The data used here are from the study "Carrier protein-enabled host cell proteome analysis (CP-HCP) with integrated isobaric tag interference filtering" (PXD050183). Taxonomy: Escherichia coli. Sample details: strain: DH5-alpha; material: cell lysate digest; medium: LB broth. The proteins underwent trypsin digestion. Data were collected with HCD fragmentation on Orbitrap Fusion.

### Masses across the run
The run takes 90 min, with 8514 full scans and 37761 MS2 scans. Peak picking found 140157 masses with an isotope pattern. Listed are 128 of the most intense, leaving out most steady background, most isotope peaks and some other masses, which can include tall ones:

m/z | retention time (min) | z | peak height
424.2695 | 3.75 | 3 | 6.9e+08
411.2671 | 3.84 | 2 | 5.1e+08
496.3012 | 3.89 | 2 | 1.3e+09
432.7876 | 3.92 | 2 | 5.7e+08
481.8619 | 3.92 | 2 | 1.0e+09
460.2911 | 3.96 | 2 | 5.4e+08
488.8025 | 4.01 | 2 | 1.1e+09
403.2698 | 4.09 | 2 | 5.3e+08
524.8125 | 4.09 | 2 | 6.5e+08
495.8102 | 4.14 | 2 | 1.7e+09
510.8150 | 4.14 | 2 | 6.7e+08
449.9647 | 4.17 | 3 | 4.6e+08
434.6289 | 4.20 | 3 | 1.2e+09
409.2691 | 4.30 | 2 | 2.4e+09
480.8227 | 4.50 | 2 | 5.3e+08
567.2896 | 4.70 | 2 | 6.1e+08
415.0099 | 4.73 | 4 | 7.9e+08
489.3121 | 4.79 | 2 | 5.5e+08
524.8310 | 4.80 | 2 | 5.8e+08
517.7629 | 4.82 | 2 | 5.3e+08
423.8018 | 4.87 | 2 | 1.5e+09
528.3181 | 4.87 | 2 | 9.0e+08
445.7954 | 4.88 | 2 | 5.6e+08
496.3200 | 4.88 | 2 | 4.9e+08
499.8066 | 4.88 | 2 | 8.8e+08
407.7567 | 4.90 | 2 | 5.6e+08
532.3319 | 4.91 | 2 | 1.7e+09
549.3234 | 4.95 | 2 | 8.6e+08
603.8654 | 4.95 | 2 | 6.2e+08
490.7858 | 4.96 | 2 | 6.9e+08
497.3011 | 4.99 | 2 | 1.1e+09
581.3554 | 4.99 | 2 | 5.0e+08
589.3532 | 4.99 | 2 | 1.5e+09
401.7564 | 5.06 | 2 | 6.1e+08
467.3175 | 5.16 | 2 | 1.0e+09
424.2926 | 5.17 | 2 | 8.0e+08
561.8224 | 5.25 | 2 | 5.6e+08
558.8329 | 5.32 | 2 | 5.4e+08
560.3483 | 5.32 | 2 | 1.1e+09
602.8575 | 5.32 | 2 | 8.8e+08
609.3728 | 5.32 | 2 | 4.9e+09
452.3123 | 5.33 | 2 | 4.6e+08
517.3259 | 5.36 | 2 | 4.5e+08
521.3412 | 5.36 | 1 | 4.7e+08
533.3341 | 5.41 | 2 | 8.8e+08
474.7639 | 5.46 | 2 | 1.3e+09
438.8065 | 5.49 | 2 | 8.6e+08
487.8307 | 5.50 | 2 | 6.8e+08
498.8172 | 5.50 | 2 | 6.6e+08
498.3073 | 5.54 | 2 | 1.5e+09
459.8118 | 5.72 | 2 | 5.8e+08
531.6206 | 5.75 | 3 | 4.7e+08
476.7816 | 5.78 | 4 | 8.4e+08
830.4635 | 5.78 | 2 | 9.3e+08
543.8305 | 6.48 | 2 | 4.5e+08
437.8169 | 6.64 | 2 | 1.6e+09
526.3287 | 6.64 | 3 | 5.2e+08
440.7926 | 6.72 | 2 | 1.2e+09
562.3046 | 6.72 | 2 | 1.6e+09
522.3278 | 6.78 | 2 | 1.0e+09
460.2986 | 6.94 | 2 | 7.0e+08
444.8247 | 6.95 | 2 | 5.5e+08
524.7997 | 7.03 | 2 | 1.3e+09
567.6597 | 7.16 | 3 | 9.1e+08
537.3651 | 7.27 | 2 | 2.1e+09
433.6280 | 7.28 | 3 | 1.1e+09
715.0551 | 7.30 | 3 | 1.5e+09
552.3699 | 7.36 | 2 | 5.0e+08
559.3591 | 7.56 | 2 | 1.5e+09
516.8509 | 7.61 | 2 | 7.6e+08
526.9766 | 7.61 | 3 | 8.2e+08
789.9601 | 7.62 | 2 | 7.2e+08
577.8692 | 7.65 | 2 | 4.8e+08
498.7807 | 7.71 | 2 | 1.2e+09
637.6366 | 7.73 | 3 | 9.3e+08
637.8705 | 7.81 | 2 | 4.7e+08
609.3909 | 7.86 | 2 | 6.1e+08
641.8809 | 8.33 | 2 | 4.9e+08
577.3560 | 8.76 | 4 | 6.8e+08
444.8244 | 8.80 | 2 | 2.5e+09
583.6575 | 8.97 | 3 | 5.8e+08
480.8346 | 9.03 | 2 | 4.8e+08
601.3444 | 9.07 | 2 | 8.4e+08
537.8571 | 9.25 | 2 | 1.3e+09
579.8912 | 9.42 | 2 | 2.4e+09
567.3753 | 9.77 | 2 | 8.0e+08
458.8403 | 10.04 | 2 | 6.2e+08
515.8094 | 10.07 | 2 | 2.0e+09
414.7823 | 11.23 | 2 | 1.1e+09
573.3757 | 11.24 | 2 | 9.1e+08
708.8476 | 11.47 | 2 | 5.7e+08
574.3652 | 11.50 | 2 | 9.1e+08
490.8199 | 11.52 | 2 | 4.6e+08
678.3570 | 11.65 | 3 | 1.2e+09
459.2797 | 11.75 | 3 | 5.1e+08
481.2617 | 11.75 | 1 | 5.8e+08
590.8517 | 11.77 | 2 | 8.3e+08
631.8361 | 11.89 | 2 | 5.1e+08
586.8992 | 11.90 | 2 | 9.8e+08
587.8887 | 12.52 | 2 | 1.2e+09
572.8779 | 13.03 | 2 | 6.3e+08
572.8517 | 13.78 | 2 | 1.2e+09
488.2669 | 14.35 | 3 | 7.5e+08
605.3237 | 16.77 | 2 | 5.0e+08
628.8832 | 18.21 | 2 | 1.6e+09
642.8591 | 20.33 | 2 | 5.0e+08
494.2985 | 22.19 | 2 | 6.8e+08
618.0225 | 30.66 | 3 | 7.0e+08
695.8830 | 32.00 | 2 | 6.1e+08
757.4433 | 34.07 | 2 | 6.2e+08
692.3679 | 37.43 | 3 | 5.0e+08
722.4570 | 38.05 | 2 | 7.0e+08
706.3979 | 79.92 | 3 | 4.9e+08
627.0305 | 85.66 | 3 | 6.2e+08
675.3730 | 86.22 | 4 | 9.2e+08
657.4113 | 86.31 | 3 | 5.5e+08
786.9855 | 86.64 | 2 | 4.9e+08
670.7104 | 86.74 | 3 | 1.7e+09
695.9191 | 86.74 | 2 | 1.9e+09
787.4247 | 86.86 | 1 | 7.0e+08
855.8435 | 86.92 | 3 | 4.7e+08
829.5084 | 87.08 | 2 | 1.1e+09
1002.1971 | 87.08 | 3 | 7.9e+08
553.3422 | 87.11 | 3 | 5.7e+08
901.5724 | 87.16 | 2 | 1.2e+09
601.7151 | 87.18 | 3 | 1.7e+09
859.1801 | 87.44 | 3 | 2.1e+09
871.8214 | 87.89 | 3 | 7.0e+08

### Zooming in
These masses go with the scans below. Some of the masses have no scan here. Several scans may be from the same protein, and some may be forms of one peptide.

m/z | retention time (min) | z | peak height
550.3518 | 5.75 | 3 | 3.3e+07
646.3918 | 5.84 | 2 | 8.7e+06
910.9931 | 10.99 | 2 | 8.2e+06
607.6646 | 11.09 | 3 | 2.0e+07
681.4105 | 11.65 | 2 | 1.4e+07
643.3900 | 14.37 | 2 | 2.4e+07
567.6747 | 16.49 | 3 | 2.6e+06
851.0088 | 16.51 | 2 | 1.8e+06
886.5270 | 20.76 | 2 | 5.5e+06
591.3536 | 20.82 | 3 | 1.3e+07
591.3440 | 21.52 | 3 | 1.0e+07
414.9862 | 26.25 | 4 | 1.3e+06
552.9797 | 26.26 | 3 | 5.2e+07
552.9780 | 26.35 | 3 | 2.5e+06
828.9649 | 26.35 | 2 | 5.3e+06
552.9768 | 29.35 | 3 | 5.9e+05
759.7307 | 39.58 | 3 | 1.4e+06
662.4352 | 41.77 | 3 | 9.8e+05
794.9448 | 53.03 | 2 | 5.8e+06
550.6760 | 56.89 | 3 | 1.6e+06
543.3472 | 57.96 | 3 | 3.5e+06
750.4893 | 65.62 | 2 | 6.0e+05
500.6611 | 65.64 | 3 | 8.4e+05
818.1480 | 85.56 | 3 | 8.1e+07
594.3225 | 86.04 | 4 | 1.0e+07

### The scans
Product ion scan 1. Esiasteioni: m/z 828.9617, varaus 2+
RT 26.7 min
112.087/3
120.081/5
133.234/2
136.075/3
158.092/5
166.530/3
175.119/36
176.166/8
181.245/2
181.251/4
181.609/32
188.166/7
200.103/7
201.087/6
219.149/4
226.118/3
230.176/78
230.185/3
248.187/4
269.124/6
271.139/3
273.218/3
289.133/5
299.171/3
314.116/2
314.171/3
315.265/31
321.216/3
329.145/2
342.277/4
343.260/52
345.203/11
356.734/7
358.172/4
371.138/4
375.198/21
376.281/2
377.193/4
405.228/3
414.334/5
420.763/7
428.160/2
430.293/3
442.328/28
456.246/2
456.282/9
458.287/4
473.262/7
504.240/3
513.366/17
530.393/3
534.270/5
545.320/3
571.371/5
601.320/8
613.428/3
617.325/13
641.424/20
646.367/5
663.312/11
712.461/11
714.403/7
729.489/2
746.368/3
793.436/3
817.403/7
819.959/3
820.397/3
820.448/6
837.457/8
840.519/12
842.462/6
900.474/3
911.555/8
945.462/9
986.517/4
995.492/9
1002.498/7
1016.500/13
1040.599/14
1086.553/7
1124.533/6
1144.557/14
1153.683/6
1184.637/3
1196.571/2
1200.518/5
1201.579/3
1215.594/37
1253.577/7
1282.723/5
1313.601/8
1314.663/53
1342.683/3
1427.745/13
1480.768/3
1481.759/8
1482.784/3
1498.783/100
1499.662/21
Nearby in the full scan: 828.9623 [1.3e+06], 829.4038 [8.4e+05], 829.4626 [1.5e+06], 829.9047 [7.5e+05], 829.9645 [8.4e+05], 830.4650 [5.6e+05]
Top hit: (+229.16)-IVAQAQAEIEAER
Match confidence: confident
Source protein: ATP synthase subunit b (atpF, P0ABA2)
Marked peaks:
112.087 Imm-R-NH3
158.092 y1-NH3
175.119 y1
200.103 AQ internal
201.087 AE internal
271.139 AQA internal
299.171 VAQ internal
314.171 AEI internal
315.265 a1
329.145 QAE internal
343.260 b1
358.172 y3-NH3
375.198 y3
414.334 a2
442.328 b2
504.240 y4
513.366 b3
617.325 y5
641.424 b4
712.461 b5
746.368 y6
817.403 y7
819.959 parent-H2O++
820.448 parent-NH3++
840.519 b6
911.555 b7
945.462 y8
1016.500 y9
1040.599 b8
1144.557 y10
1153.683 b9
1215.594 y11
1282.723 b10
1314.663 y12
1482.784 b12

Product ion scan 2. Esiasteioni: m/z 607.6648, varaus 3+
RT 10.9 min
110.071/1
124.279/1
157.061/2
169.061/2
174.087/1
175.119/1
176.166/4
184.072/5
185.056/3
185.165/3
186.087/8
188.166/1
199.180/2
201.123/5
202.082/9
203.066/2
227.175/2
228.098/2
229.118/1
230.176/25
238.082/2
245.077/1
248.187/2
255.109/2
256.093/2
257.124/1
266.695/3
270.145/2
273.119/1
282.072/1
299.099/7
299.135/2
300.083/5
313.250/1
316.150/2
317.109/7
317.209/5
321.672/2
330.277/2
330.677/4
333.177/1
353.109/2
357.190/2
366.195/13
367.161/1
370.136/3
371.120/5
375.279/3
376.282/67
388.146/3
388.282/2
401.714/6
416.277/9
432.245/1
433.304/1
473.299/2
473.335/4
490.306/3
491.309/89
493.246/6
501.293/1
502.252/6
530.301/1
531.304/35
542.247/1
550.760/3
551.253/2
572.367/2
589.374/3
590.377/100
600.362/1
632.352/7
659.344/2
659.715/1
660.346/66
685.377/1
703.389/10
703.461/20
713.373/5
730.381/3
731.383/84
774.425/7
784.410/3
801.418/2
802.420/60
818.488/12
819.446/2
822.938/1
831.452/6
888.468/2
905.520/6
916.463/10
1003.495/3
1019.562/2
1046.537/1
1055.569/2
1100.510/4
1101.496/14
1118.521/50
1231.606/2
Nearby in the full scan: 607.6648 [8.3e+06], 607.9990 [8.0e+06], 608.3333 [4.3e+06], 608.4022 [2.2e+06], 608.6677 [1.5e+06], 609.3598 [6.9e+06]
Top hit: (+229.16)-SVDEAANSDIVDK(+229.16)
Match confidence: confident
Source protein: ATP synthase subunit b (atpF, P0ABA2)
Marked peaks:
174.087 NS-CO internal
184.072 NS-H2O internal
185.056 SD-H2O internal
186.087 AN internal
201.123 DI-CO internal
202.082 NS internal
203.066 SD internal
229.118 DI internal
245.077 DE internal
255.109 ANS-H2O internal
257.124 AAN internal
273.119 ANS internal
299.099 NSD-H2O internal
316.150 SDI internal
317.109 NSD internal
317.209 b1
376.282 y1
388.146 ANSD internal
388.282 a2
416.277 b2
473.299 y2-H2O
491.309 y2
531.304 b3
572.367 y3-H2O
590.377 y3
632.352 a4
660.346 b4
703.389 a5
703.461 y4
713.373 b5-H2O
731.383 b5
774.425 a6
784.410 b6-H2O
802.420 b6
818.488 y5
888.468 a7
905.520 y6
916.463 b7
1003.495 b8
1019.562 y7
1100.510 b9-H2O
1101.496 b9-NH3
1118.521 b9
1231.606 b10

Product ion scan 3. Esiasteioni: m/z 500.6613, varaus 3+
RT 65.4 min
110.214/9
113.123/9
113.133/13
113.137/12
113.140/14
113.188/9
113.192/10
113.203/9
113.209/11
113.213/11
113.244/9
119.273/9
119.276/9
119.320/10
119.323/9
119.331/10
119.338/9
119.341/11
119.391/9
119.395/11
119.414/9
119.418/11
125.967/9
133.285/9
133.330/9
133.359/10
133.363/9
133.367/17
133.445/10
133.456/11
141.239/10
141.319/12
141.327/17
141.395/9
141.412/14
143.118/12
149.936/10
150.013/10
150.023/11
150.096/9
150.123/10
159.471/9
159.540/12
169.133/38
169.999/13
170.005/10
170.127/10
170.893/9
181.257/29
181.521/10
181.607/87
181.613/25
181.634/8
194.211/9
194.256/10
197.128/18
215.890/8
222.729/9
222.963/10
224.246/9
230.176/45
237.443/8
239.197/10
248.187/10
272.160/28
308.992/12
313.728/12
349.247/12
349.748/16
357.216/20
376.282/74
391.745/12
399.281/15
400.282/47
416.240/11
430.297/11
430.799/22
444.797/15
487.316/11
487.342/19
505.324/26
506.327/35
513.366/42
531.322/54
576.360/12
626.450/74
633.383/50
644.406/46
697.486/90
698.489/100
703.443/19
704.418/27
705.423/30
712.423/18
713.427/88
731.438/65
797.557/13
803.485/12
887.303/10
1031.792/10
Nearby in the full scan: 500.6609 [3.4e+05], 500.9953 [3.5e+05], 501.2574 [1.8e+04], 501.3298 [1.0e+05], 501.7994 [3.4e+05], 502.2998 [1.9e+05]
Top hit: (+229.16)-VAILAVAGAEK(+229.16)
Match confidence: confident
Source protein: ATP synthase subunit b (atpF, P0ABA2)
Marked peaks:
376.282 y1
400.282 b2
487.316 y2-H2O
505.324 y2
513.366 b3
576.360 y3
626.450 b4
633.383 y4
697.486 b5
704.418 y5
803.485 y6

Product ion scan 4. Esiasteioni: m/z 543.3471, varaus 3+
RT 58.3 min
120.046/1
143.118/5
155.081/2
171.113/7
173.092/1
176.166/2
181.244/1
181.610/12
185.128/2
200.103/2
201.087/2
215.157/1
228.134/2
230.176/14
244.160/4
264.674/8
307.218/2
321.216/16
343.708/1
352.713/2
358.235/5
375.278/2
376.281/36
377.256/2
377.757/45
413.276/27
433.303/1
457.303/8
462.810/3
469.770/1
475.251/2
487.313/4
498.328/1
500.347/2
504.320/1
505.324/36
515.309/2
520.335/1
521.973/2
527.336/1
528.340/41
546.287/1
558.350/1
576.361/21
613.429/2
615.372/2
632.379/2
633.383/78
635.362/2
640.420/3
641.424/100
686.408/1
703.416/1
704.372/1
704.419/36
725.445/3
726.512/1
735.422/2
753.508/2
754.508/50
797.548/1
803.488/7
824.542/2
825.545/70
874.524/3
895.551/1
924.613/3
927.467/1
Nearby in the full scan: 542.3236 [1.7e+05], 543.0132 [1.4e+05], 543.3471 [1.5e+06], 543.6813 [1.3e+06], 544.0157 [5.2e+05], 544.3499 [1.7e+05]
Against scan 3, this peptide measures about 128.06 Da heavier. Recurring here: that scan's y1, y2, y3, y4, y5 and y6. Moved by the same mass: scan 3's b2 to 528.340 (b3 here), b3 to 641.424 (b4 here), b4 to 754.508 (b5 here), b5 to 825.545 (b6 here).
Top hit: (+229.16)-QVAILAVAGAEK(+229.16)
Match confidence: confident
Source protein: ATP synthase subunit b (atpF, P0ABA2)
Marked peaks:
143.118 VA-CO internal
171.113 VA internal
185.128 AI internal
200.103 AGA internal
201.087 AE internal
228.134 VAG internal
244.160 y2-H2O++
343.708 y5-H2O++
352.713 y5++
358.235 b1
376.281 y1
457.303 b2
487.313 y2-H2O
500.347 a3
505.324 y2
528.340 b3
558.350 y3-H2O
576.361 y3
613.429 a4
615.372 y4-H2O
633.383 y4
641.424 b4
686.408 y5-H2O
704.419 y5
726.512 a5
754.508 b5
797.548 a6
803.488 y6
825.545 b6
874.524 y7
924.613 b7

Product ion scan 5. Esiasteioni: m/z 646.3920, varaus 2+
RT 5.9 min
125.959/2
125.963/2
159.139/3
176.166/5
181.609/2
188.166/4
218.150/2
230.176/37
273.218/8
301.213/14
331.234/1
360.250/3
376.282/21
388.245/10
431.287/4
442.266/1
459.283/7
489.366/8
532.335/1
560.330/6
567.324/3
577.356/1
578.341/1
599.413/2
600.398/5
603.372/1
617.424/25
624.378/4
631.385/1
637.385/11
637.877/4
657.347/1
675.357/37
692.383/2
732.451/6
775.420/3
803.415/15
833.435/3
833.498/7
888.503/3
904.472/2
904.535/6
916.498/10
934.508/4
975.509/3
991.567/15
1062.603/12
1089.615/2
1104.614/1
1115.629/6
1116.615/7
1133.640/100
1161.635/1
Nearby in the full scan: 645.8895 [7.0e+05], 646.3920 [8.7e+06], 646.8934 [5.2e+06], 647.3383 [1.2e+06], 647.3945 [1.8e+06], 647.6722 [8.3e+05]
Top hit: (+229.16)-ASATDQLK(+229.16)
Match confidence: confident
Source protein: ATP synthase subunit b (atpF, P0ABA2)
Marked peaks:
273.218 a1
301.213 b1
360.250 a2
376.282 y1
388.245 b2
431.287 a3
459.283 b3
489.366 y2
532.335 a4
560.330 b4
599.413 y3-H2O
600.398 y3-NH3
617.424 y3
637.385 parent-H2O++
637.877 parent-NH3++
657.347 b5-H2O
675.357 b5
732.451 y4
775.420 a6
803.415 b6
833.498 y5
888.503 a7
904.535 y6
916.498 b7
991.567 y7

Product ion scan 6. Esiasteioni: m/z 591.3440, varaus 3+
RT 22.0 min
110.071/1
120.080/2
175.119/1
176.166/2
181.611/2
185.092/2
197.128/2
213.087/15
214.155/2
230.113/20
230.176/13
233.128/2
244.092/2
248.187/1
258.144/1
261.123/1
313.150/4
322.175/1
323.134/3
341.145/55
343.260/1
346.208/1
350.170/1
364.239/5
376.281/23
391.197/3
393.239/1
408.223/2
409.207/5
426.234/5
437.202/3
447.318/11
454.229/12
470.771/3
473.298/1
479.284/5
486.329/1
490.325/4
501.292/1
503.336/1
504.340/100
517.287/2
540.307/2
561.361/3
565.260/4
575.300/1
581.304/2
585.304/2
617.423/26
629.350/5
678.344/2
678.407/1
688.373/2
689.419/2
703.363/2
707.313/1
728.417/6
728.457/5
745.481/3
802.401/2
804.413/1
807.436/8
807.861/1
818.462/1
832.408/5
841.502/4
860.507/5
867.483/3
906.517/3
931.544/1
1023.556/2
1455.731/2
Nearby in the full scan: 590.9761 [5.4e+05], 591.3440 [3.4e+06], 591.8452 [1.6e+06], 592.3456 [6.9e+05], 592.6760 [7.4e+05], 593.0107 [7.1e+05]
Top hit: (+229.16)-AEAQVIIEQANK(+229.16)
Match confidence: fairly confident
Source protein: ATP synthase subunit b (atpF, P0ABA2)
Marked peaks:
376.281 y1
473.298 a3
490.325 y2
501.292 b3
561.361 y3
629.350 b4
689.419 y4
728.417 b5
818.462 y5
841.502 b6
931.544 y6

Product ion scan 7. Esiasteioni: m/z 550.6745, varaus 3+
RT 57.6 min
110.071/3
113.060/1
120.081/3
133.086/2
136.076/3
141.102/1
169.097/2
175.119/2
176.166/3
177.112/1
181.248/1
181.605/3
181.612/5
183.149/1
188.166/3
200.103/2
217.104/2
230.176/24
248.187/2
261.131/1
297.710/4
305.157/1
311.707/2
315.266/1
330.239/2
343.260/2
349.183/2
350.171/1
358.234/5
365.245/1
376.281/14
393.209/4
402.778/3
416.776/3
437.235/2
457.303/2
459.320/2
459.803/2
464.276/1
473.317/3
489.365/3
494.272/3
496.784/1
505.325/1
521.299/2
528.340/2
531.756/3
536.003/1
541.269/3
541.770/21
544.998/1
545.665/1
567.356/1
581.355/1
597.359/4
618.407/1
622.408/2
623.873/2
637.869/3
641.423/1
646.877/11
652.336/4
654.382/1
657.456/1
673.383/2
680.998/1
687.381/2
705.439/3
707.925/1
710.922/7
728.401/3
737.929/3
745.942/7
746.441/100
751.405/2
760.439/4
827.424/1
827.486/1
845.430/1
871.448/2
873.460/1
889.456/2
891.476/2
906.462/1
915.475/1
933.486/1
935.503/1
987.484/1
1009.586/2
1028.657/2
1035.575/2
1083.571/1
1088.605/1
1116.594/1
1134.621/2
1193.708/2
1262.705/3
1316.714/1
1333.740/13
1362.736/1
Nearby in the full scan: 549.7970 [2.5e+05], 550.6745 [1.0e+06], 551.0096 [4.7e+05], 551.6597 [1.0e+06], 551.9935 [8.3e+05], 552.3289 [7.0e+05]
Top hit: no reliable match

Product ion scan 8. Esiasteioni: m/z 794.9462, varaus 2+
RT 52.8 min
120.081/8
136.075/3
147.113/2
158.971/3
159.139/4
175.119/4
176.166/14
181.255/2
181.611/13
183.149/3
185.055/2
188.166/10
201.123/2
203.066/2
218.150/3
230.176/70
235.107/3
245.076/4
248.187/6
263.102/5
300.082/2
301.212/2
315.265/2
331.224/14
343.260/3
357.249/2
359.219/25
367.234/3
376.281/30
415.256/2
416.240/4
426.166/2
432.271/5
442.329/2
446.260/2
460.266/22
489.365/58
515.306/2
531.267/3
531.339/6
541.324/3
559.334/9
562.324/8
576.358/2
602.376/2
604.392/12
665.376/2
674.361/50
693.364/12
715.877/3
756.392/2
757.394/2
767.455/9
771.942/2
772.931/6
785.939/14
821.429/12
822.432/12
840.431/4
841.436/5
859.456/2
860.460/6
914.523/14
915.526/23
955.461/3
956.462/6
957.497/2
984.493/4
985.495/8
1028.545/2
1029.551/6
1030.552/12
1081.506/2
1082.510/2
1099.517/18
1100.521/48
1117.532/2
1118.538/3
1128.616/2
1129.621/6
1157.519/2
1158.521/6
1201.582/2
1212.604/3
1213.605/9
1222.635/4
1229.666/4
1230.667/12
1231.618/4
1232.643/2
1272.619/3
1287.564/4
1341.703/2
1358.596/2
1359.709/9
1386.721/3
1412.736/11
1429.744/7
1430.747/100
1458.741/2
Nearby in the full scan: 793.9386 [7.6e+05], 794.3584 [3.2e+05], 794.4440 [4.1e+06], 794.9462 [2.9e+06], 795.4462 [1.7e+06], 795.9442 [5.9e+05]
Top hit: no reliable match
Seems to contain ions of: (+229.16)-ETVDFYDLK(+229.16)/2 at m/z 794.44, with y4 767.455, b5 821.429, y5 914.523, b6 984.493, y6 1029.551, b7 1099.517, y7 1128.616, b8 1212.604, y8 1229.666

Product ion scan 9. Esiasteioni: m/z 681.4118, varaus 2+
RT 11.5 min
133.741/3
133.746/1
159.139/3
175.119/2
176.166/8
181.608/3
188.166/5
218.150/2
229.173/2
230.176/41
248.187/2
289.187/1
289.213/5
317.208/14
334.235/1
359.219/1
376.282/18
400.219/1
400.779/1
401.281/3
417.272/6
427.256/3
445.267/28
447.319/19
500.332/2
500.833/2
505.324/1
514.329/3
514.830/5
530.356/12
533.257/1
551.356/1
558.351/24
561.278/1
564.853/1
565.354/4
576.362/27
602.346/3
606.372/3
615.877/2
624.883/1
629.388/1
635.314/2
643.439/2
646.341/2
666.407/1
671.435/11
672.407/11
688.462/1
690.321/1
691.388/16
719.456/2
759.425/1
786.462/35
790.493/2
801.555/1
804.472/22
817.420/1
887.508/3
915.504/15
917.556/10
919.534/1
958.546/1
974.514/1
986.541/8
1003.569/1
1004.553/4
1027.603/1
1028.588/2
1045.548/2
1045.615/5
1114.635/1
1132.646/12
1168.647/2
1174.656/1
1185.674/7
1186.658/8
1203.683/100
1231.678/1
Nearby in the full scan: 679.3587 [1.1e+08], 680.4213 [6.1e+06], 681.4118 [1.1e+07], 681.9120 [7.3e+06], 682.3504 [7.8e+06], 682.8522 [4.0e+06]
Top hit: (+229.16)-SQILDEAK(+229.16)
Match confidence: confident
Source protein: ATP synthase subunit b (atpF, P0ABA2)
Marked peaks:
289.213 a1
317.208 b1
376.282 y1
417.272 a2
427.256 b2-H2O
445.267 b2
447.319 y2
530.356 a3
558.351 b3
576.362 y3
643.439 a4
671.435 b4
672.407 parent-H2O++
691.388 y4
786.462 b5
804.472 y5
887.508 a6
915.504 b6
917.556 y6
958.546 a7
986.541 b7
1027.603 y7-H2O
1028.588 y7-NH3
1045.615 y7

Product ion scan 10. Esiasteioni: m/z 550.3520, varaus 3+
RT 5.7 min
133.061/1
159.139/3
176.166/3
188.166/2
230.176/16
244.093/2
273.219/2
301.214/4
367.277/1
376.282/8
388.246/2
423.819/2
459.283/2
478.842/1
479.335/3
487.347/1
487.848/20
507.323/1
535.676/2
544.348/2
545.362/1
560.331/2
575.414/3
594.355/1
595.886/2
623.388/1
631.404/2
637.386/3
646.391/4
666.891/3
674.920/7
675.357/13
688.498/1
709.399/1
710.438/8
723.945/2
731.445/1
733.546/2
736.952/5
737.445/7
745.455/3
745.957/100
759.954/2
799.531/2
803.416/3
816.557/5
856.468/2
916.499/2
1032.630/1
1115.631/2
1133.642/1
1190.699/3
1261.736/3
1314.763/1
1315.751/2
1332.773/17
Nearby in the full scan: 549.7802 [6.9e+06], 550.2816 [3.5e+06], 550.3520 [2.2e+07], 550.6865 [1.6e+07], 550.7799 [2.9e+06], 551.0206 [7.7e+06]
Against scan 5, the neutral mass is about 357.26 Da heavier. Shared peaks include scan 5's b1, b2, b3, b4, b5, b6, b7 and y1.
Top hit: (+229.16)-ASATDQLK(+229.16)K(+229.16)
Match confidence: confident
Source protein: ATP synthase subunit b (atpF, P0ABA2)
Marked peaks:
273.219 a1
301.214 b1
367.277 y2++
376.282 y1
388.246 b2
423.819 y3++
459.283 b3
479.335 y4-NH3++
487.848 y4++
544.348 parent-H2O+++
545.362 y5++
560.331 b4
595.886 y6++
631.404 y7++
637.386 b8++
674.920 y8++
675.357 b5
733.546 y2
803.416 b6
916.499 b7

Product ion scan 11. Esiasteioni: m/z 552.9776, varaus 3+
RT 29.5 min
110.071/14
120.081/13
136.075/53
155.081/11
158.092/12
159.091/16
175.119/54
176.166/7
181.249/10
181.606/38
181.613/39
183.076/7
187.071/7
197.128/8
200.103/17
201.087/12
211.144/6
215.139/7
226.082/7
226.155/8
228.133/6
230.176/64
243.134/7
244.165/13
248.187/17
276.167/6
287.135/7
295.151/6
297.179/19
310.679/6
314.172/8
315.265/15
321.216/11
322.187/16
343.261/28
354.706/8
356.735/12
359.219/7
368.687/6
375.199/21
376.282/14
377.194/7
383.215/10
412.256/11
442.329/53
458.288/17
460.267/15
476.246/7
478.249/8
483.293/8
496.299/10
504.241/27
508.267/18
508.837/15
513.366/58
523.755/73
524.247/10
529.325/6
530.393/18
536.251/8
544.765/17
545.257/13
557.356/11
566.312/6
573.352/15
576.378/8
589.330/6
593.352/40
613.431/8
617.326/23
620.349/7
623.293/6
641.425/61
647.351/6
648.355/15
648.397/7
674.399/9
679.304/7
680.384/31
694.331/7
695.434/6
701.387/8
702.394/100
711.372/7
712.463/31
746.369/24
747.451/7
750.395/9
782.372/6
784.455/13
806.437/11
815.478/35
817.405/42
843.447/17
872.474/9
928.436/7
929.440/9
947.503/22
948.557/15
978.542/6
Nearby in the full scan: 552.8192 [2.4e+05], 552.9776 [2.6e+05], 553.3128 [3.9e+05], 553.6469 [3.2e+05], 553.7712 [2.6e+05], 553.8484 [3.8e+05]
Same neutral mass as scan 1, at another charge, but 3 min later. Recurring here: that scan's b4, b5, y1, y3, y4, y5, y6 and y7.
Top hit: (+229.16)-IVAQAQAEIEAER
Match confidence: confident
Source protein: ATP synthase subunit b (atpF, P0ABA2)
Marked peaks:
158.092 y1-NH3
175.119 y1
287.135 y2-NH3
314.172 AEI internal
315.265 a1
343.261 b1
375.199 y3
442.329 b2
504.241 y4
513.366 b3
617.326 y5
641.425 b4
695.434 b5-NH3
712.463 b5
746.369 y6
817.405 y7
928.436 y8-NH3

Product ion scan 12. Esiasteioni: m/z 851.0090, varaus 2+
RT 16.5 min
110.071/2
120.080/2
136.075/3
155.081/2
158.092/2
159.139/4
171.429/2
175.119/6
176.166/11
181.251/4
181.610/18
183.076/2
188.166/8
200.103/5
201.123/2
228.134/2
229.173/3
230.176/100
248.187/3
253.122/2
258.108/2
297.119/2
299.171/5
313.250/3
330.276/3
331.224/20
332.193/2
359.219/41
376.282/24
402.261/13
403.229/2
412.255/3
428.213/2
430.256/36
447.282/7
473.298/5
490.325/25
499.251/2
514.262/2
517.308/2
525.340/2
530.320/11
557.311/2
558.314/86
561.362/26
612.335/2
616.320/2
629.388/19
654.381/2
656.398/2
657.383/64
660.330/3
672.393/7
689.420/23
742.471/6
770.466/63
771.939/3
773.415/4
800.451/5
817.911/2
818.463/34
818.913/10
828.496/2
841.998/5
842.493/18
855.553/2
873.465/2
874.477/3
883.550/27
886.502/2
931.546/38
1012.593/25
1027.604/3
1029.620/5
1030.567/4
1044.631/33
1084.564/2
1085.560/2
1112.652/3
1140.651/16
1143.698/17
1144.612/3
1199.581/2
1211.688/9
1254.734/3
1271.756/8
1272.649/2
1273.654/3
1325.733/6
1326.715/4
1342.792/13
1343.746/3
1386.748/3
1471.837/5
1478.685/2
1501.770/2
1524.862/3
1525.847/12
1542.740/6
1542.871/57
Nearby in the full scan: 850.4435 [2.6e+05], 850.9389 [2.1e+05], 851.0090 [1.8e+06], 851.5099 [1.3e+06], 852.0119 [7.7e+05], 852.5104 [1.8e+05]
Relative to scan 6, the neutral mass is about 71.01 Da lighter. Recurring here: that scan's y1, y2, y3, y4, y5 and y6.
Top hit: (+229.16)-EAQVIIEQANK(+229.16)
Match confidence: confident
Source protein: ATP synthase subunit b (atpF, P0ABA2)
Marked peaks:
200.103 AQ internal
228.134 QV internal
258.108 EQ internal
299.171 AQV internal
331.224 a1
359.219 b1
376.282 y1
402.261 a2
412.255 AQVI internal
430.256 b2
473.298 y2-NH3
490.325 y2
530.320 a3
558.314 b3
561.362 y3
629.388 a4
657.383 b4
672.393 y4-NH3
689.420 y4
742.471 a5
770.466 b5
800.451 y5-H2O
818.463 y5
841.998 parent-H2O++
842.493 parent-NH3++
855.553 a6
883.550 b6
931.546 y6
1012.593 b7
1027.604 y7-NH3
1044.631 y7
1112.652 a8
1140.651 b8
1143.698 y8
1211.688 b9
1254.734 y9-NH3
1271.756 y9
1325.733 b10
1342.792 y10

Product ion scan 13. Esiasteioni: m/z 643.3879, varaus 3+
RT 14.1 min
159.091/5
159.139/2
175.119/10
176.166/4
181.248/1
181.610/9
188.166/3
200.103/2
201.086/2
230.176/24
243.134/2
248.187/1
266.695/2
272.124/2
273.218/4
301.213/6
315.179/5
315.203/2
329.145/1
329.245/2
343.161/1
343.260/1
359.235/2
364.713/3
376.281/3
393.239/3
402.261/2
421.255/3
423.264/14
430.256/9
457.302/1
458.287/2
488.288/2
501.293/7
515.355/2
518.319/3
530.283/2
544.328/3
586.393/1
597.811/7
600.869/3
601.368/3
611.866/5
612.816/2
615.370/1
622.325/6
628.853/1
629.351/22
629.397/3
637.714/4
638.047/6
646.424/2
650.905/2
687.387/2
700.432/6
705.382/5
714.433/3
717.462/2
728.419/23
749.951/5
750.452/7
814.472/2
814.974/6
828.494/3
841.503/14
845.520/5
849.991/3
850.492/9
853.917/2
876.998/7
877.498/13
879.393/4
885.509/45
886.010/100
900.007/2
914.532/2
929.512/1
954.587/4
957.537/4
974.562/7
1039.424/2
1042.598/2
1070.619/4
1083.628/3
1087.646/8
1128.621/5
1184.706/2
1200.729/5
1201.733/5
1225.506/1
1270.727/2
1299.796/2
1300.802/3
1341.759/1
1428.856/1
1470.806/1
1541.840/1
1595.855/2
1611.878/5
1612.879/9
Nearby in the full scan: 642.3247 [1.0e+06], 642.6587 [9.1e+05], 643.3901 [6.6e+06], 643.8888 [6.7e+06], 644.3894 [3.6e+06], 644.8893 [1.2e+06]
Against scan 6, this peptide measures about 156.13 Da heavier. The peaks in common include that scan's b3, b4, b5 and b6.
Top hit: (+229.16)-AEAQVIIEQANK(+229.16)R
Match confidence: confident
Source protein: ATP synthase subunit b (atpF, P0ABA2)
Marked peaks:
175.119 y1
266.695 y2++
273.218 a1
301.213 b1
315.203 y3-NH3++
329.145 EAQ internal
359.235 y4++
402.261 a2
423.264 y5++
430.256 b2
501.293 b3
515.355 y2-NH3
544.328 y7++
600.869 y8++
601.368 y8++ 13C
629.351 b4
629.397 y3-NH3
637.714 parent-NH3+++
638.047 parent-NH3+++ 13C
646.424 y3
700.432 y4-NH3
714.433 y10++
717.462 y4
728.419 b5
749.951 y11++
750.452 y11++ 13C
814.472 y12++
828.494 y5-NH3
841.503 b6
845.520 y5
954.587 b7
957.537 y6-NH3
974.562 y6
1070.619 y7-NH3
1083.628 b8
1087.646 y7
1200.729 y8
1201.733 y8 13C
1299.796 y9
1300.802 y9 13C

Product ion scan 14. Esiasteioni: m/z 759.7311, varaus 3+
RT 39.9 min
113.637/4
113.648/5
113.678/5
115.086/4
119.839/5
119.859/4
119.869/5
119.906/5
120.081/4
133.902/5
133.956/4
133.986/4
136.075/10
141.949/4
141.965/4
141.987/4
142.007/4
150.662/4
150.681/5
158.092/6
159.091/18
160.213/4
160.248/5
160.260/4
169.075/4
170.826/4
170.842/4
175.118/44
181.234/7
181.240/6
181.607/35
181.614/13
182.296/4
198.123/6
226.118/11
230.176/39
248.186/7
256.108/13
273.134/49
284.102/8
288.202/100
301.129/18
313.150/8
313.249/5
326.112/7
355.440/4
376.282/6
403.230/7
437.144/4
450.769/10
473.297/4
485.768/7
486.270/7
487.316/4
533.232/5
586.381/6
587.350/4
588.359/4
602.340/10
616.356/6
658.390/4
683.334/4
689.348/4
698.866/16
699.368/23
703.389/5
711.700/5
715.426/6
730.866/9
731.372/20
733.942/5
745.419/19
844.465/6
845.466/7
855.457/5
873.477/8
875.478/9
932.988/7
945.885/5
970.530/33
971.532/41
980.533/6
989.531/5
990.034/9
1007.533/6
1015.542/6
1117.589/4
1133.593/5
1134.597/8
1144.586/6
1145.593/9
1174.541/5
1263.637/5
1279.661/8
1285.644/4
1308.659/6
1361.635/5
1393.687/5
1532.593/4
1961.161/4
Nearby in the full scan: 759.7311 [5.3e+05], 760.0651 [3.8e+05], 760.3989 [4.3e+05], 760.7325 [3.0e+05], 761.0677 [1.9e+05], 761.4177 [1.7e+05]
Top hit: (+229.16)-SNHYGMIIMRDRAQSLR
Match confidence: doubtful
Source protein: Nitrate/nitrite sensor protein NarX (narX, P0AFA3), if the peptide is right
Marked peaks:
136.075 Imm-Y
158.092 y1-NH3
175.118 y1
288.202 y2
486.270 y4-NH3
731.372 b4
745.419 y12++
845.466 y7
855.457 y14++
1145.593 b8

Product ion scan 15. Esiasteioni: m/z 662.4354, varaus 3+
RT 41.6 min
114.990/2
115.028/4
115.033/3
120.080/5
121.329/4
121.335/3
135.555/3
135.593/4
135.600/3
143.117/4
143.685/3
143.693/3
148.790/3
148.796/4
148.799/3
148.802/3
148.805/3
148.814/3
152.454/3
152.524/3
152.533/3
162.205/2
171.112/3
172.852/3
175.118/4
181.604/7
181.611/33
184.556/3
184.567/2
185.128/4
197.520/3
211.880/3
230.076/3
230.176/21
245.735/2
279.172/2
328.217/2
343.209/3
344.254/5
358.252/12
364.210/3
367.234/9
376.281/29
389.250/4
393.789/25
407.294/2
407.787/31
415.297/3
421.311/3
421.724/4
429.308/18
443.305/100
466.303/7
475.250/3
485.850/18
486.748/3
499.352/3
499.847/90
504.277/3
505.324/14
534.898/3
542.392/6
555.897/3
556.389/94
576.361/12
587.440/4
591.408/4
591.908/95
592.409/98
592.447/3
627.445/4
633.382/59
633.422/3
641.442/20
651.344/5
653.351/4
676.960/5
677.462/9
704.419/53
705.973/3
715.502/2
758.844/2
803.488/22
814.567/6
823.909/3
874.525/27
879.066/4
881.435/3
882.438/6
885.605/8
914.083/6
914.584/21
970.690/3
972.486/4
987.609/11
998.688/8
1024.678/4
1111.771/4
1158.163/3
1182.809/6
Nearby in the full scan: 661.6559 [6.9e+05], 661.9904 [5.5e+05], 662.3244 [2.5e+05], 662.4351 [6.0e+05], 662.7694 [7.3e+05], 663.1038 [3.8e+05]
Compared with scan 4, this peptide measures about 357.26 Da heavier. Shared peaks include that scan's y1, y2, y3, y4, y5, y6 and y7. Moved by the same mass: that scan's b1 to 715.502 (b2 here), b2 to 814.567 (b3 here), b3 to 885.605 (b4 here), b4 to 998.688 (b5 here), b5 to 1111.771 (b6 here).
Top hit: (+229.16)-K(+229.16)QVAILAVAGAEK(+229.16)
Match confidence: confident
Source protein: ATP synthase subunit b (atpF, P0ABA2)
Marked peaks:
358.252 b2++
376.281 y1
407.787 b3++
443.305 b4++
499.847 b5++
505.324 y2
556.389 b6++
576.361 y3
587.440 b1
591.908 b7++
592.409 b7++ 13C
633.382 y4
641.442 b8++
676.960 b9++
704.419 y5
715.502 b2
803.488 y6
814.567 b3
874.525 y7
885.605 b4
970.690 a5
987.609 y8
998.688 b5
1111.771 b6
1182.809 b7

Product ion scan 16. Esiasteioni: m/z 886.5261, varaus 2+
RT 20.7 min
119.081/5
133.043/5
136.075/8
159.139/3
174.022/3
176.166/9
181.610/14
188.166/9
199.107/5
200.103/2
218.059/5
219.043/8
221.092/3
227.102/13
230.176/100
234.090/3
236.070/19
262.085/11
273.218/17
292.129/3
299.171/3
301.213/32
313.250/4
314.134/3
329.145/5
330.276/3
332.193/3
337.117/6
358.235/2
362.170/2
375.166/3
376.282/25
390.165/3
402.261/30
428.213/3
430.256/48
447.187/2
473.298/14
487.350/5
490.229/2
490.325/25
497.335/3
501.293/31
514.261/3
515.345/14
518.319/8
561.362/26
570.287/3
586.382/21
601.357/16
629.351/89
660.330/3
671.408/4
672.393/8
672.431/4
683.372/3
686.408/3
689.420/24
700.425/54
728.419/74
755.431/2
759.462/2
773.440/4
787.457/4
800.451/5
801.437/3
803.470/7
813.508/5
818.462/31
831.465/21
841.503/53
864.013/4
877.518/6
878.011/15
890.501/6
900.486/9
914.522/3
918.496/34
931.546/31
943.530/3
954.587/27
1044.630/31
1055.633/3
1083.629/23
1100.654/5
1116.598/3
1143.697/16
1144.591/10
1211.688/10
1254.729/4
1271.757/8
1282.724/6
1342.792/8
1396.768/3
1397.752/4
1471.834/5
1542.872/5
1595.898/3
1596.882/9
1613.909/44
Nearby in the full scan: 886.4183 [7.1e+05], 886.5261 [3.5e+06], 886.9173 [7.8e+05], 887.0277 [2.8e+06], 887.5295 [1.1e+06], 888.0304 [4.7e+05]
The same neutral mass as scan 6, at another charge. The peaks in common include scan 6's b5, b6, y1, y2, y3, y4, y5 and y6.
Top hit: (+229.16)-AEAQVIIEQANK(+229.16)
Match confidence: confident
Source protein: ATP synthase subunit b (atpF, P0ABA2)
Marked peaks:
200.103 AQ internal
273.218 a1
299.171 AQV internal
301.213 b1
329.145 EAQ internal
376.282 y1
402.261 a2
428.213 EAQV internal
430.256 b2
473.298 a3
490.325 y2
501.293 b3
561.362 y3
601.357 a4
629.351 b4
671.408 y4-H2O
672.393 y4-NH3
689.420 y4
700.425 a5
728.419 b5
800.451 y5-H2O
801.437 y5-NH3
813.508 a6
818.462 y5
841.503 b6
877.518 parent-H2O++
878.011 parent-NH3++
914.522 y6-NH3
931.546 y6
954.587 b7
1044.630 y7
1055.633 a8
1083.629 b8
1143.697 y8
1211.688 b9
1254.729 y9-NH3
1271.757 y9
1282.724 b10
1342.792 y10
1396.768 b11
1471.834 y11

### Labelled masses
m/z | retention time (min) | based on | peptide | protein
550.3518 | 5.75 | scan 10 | (+229.16)-ASATDQLK(+229.16)K(+229.16) | atpF
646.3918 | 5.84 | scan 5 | (+229.16)-ASATDQLK(+229.16) | atpF
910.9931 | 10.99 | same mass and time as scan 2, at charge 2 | (+229.16)-SVDEAANSDIVDK(+229.16) | atpF
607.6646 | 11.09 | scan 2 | (+229.16)-SVDEAANSDIVDK(+229.16) | atpF
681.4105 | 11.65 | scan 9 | (+229.16)-SQILDEAK(+229.16) | atpF
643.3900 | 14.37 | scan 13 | (+229.16)-AEAQVIIEQANK(+229.16)R | atpF
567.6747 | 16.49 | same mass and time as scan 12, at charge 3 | (+229.16)-EAQVIIEQANK(+229.16) | atpF
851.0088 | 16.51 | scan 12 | (+229.16)-EAQVIIEQANK(+229.16) | atpF
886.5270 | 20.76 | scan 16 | (+229.16)-AEAQVIIEQANK(+229.16) | atpF
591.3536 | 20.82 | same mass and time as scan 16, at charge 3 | (+229.16)-AEAQVIIEQANK(+229.16) | atpF
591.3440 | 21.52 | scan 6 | (+229.16)-AEAQVIIEQANK(+229.16) | atpF
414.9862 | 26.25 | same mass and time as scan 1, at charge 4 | (+229.16)-IVAQAQAEIEAER | atpF
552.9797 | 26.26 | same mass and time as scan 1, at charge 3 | (+229.16)-IVAQAQAEIEAER | atpF
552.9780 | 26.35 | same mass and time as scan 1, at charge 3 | (+229.16)-IVAQAQAEIEAER | atpF
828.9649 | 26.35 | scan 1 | (+229.16)-IVAQAQAEIEAER | atpF
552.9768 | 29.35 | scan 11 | (+229.16)-IVAQAQAEIEAER | atpF
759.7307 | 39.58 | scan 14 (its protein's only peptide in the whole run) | (+229.16)-SNHYGMIIMRDRAQSLR (only a guess) | narX, if the peptide is right (rests on one peptide)
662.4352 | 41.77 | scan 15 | (+229.16)-K(+229.16)QVAILAVAGAEK(+229.16) | atpF
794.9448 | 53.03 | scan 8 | unlabelled | -
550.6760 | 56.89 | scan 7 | unlabelled | -
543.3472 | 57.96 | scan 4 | (+229.16)-QVAILAVAGAEK(+229.16) | atpF
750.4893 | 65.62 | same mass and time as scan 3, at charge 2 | (+229.16)-VAILAVAGAEK(+229.16) | atpF
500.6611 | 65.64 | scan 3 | (+229.16)-VAILAVAGAEK(+229.16) | atpF
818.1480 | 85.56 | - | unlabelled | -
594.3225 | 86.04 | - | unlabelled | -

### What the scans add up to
- Scans 1, 2, 3, 4, 5, 6, 9, 10, 11, 12, 13, 15 and 16: 11 peptides of ATP synthase subunit b (atpF, P0ABA2). These scans cover residues 59-67, 70-82, 84-91, 101-113, 122-134 and 139-151 of its 156 residues.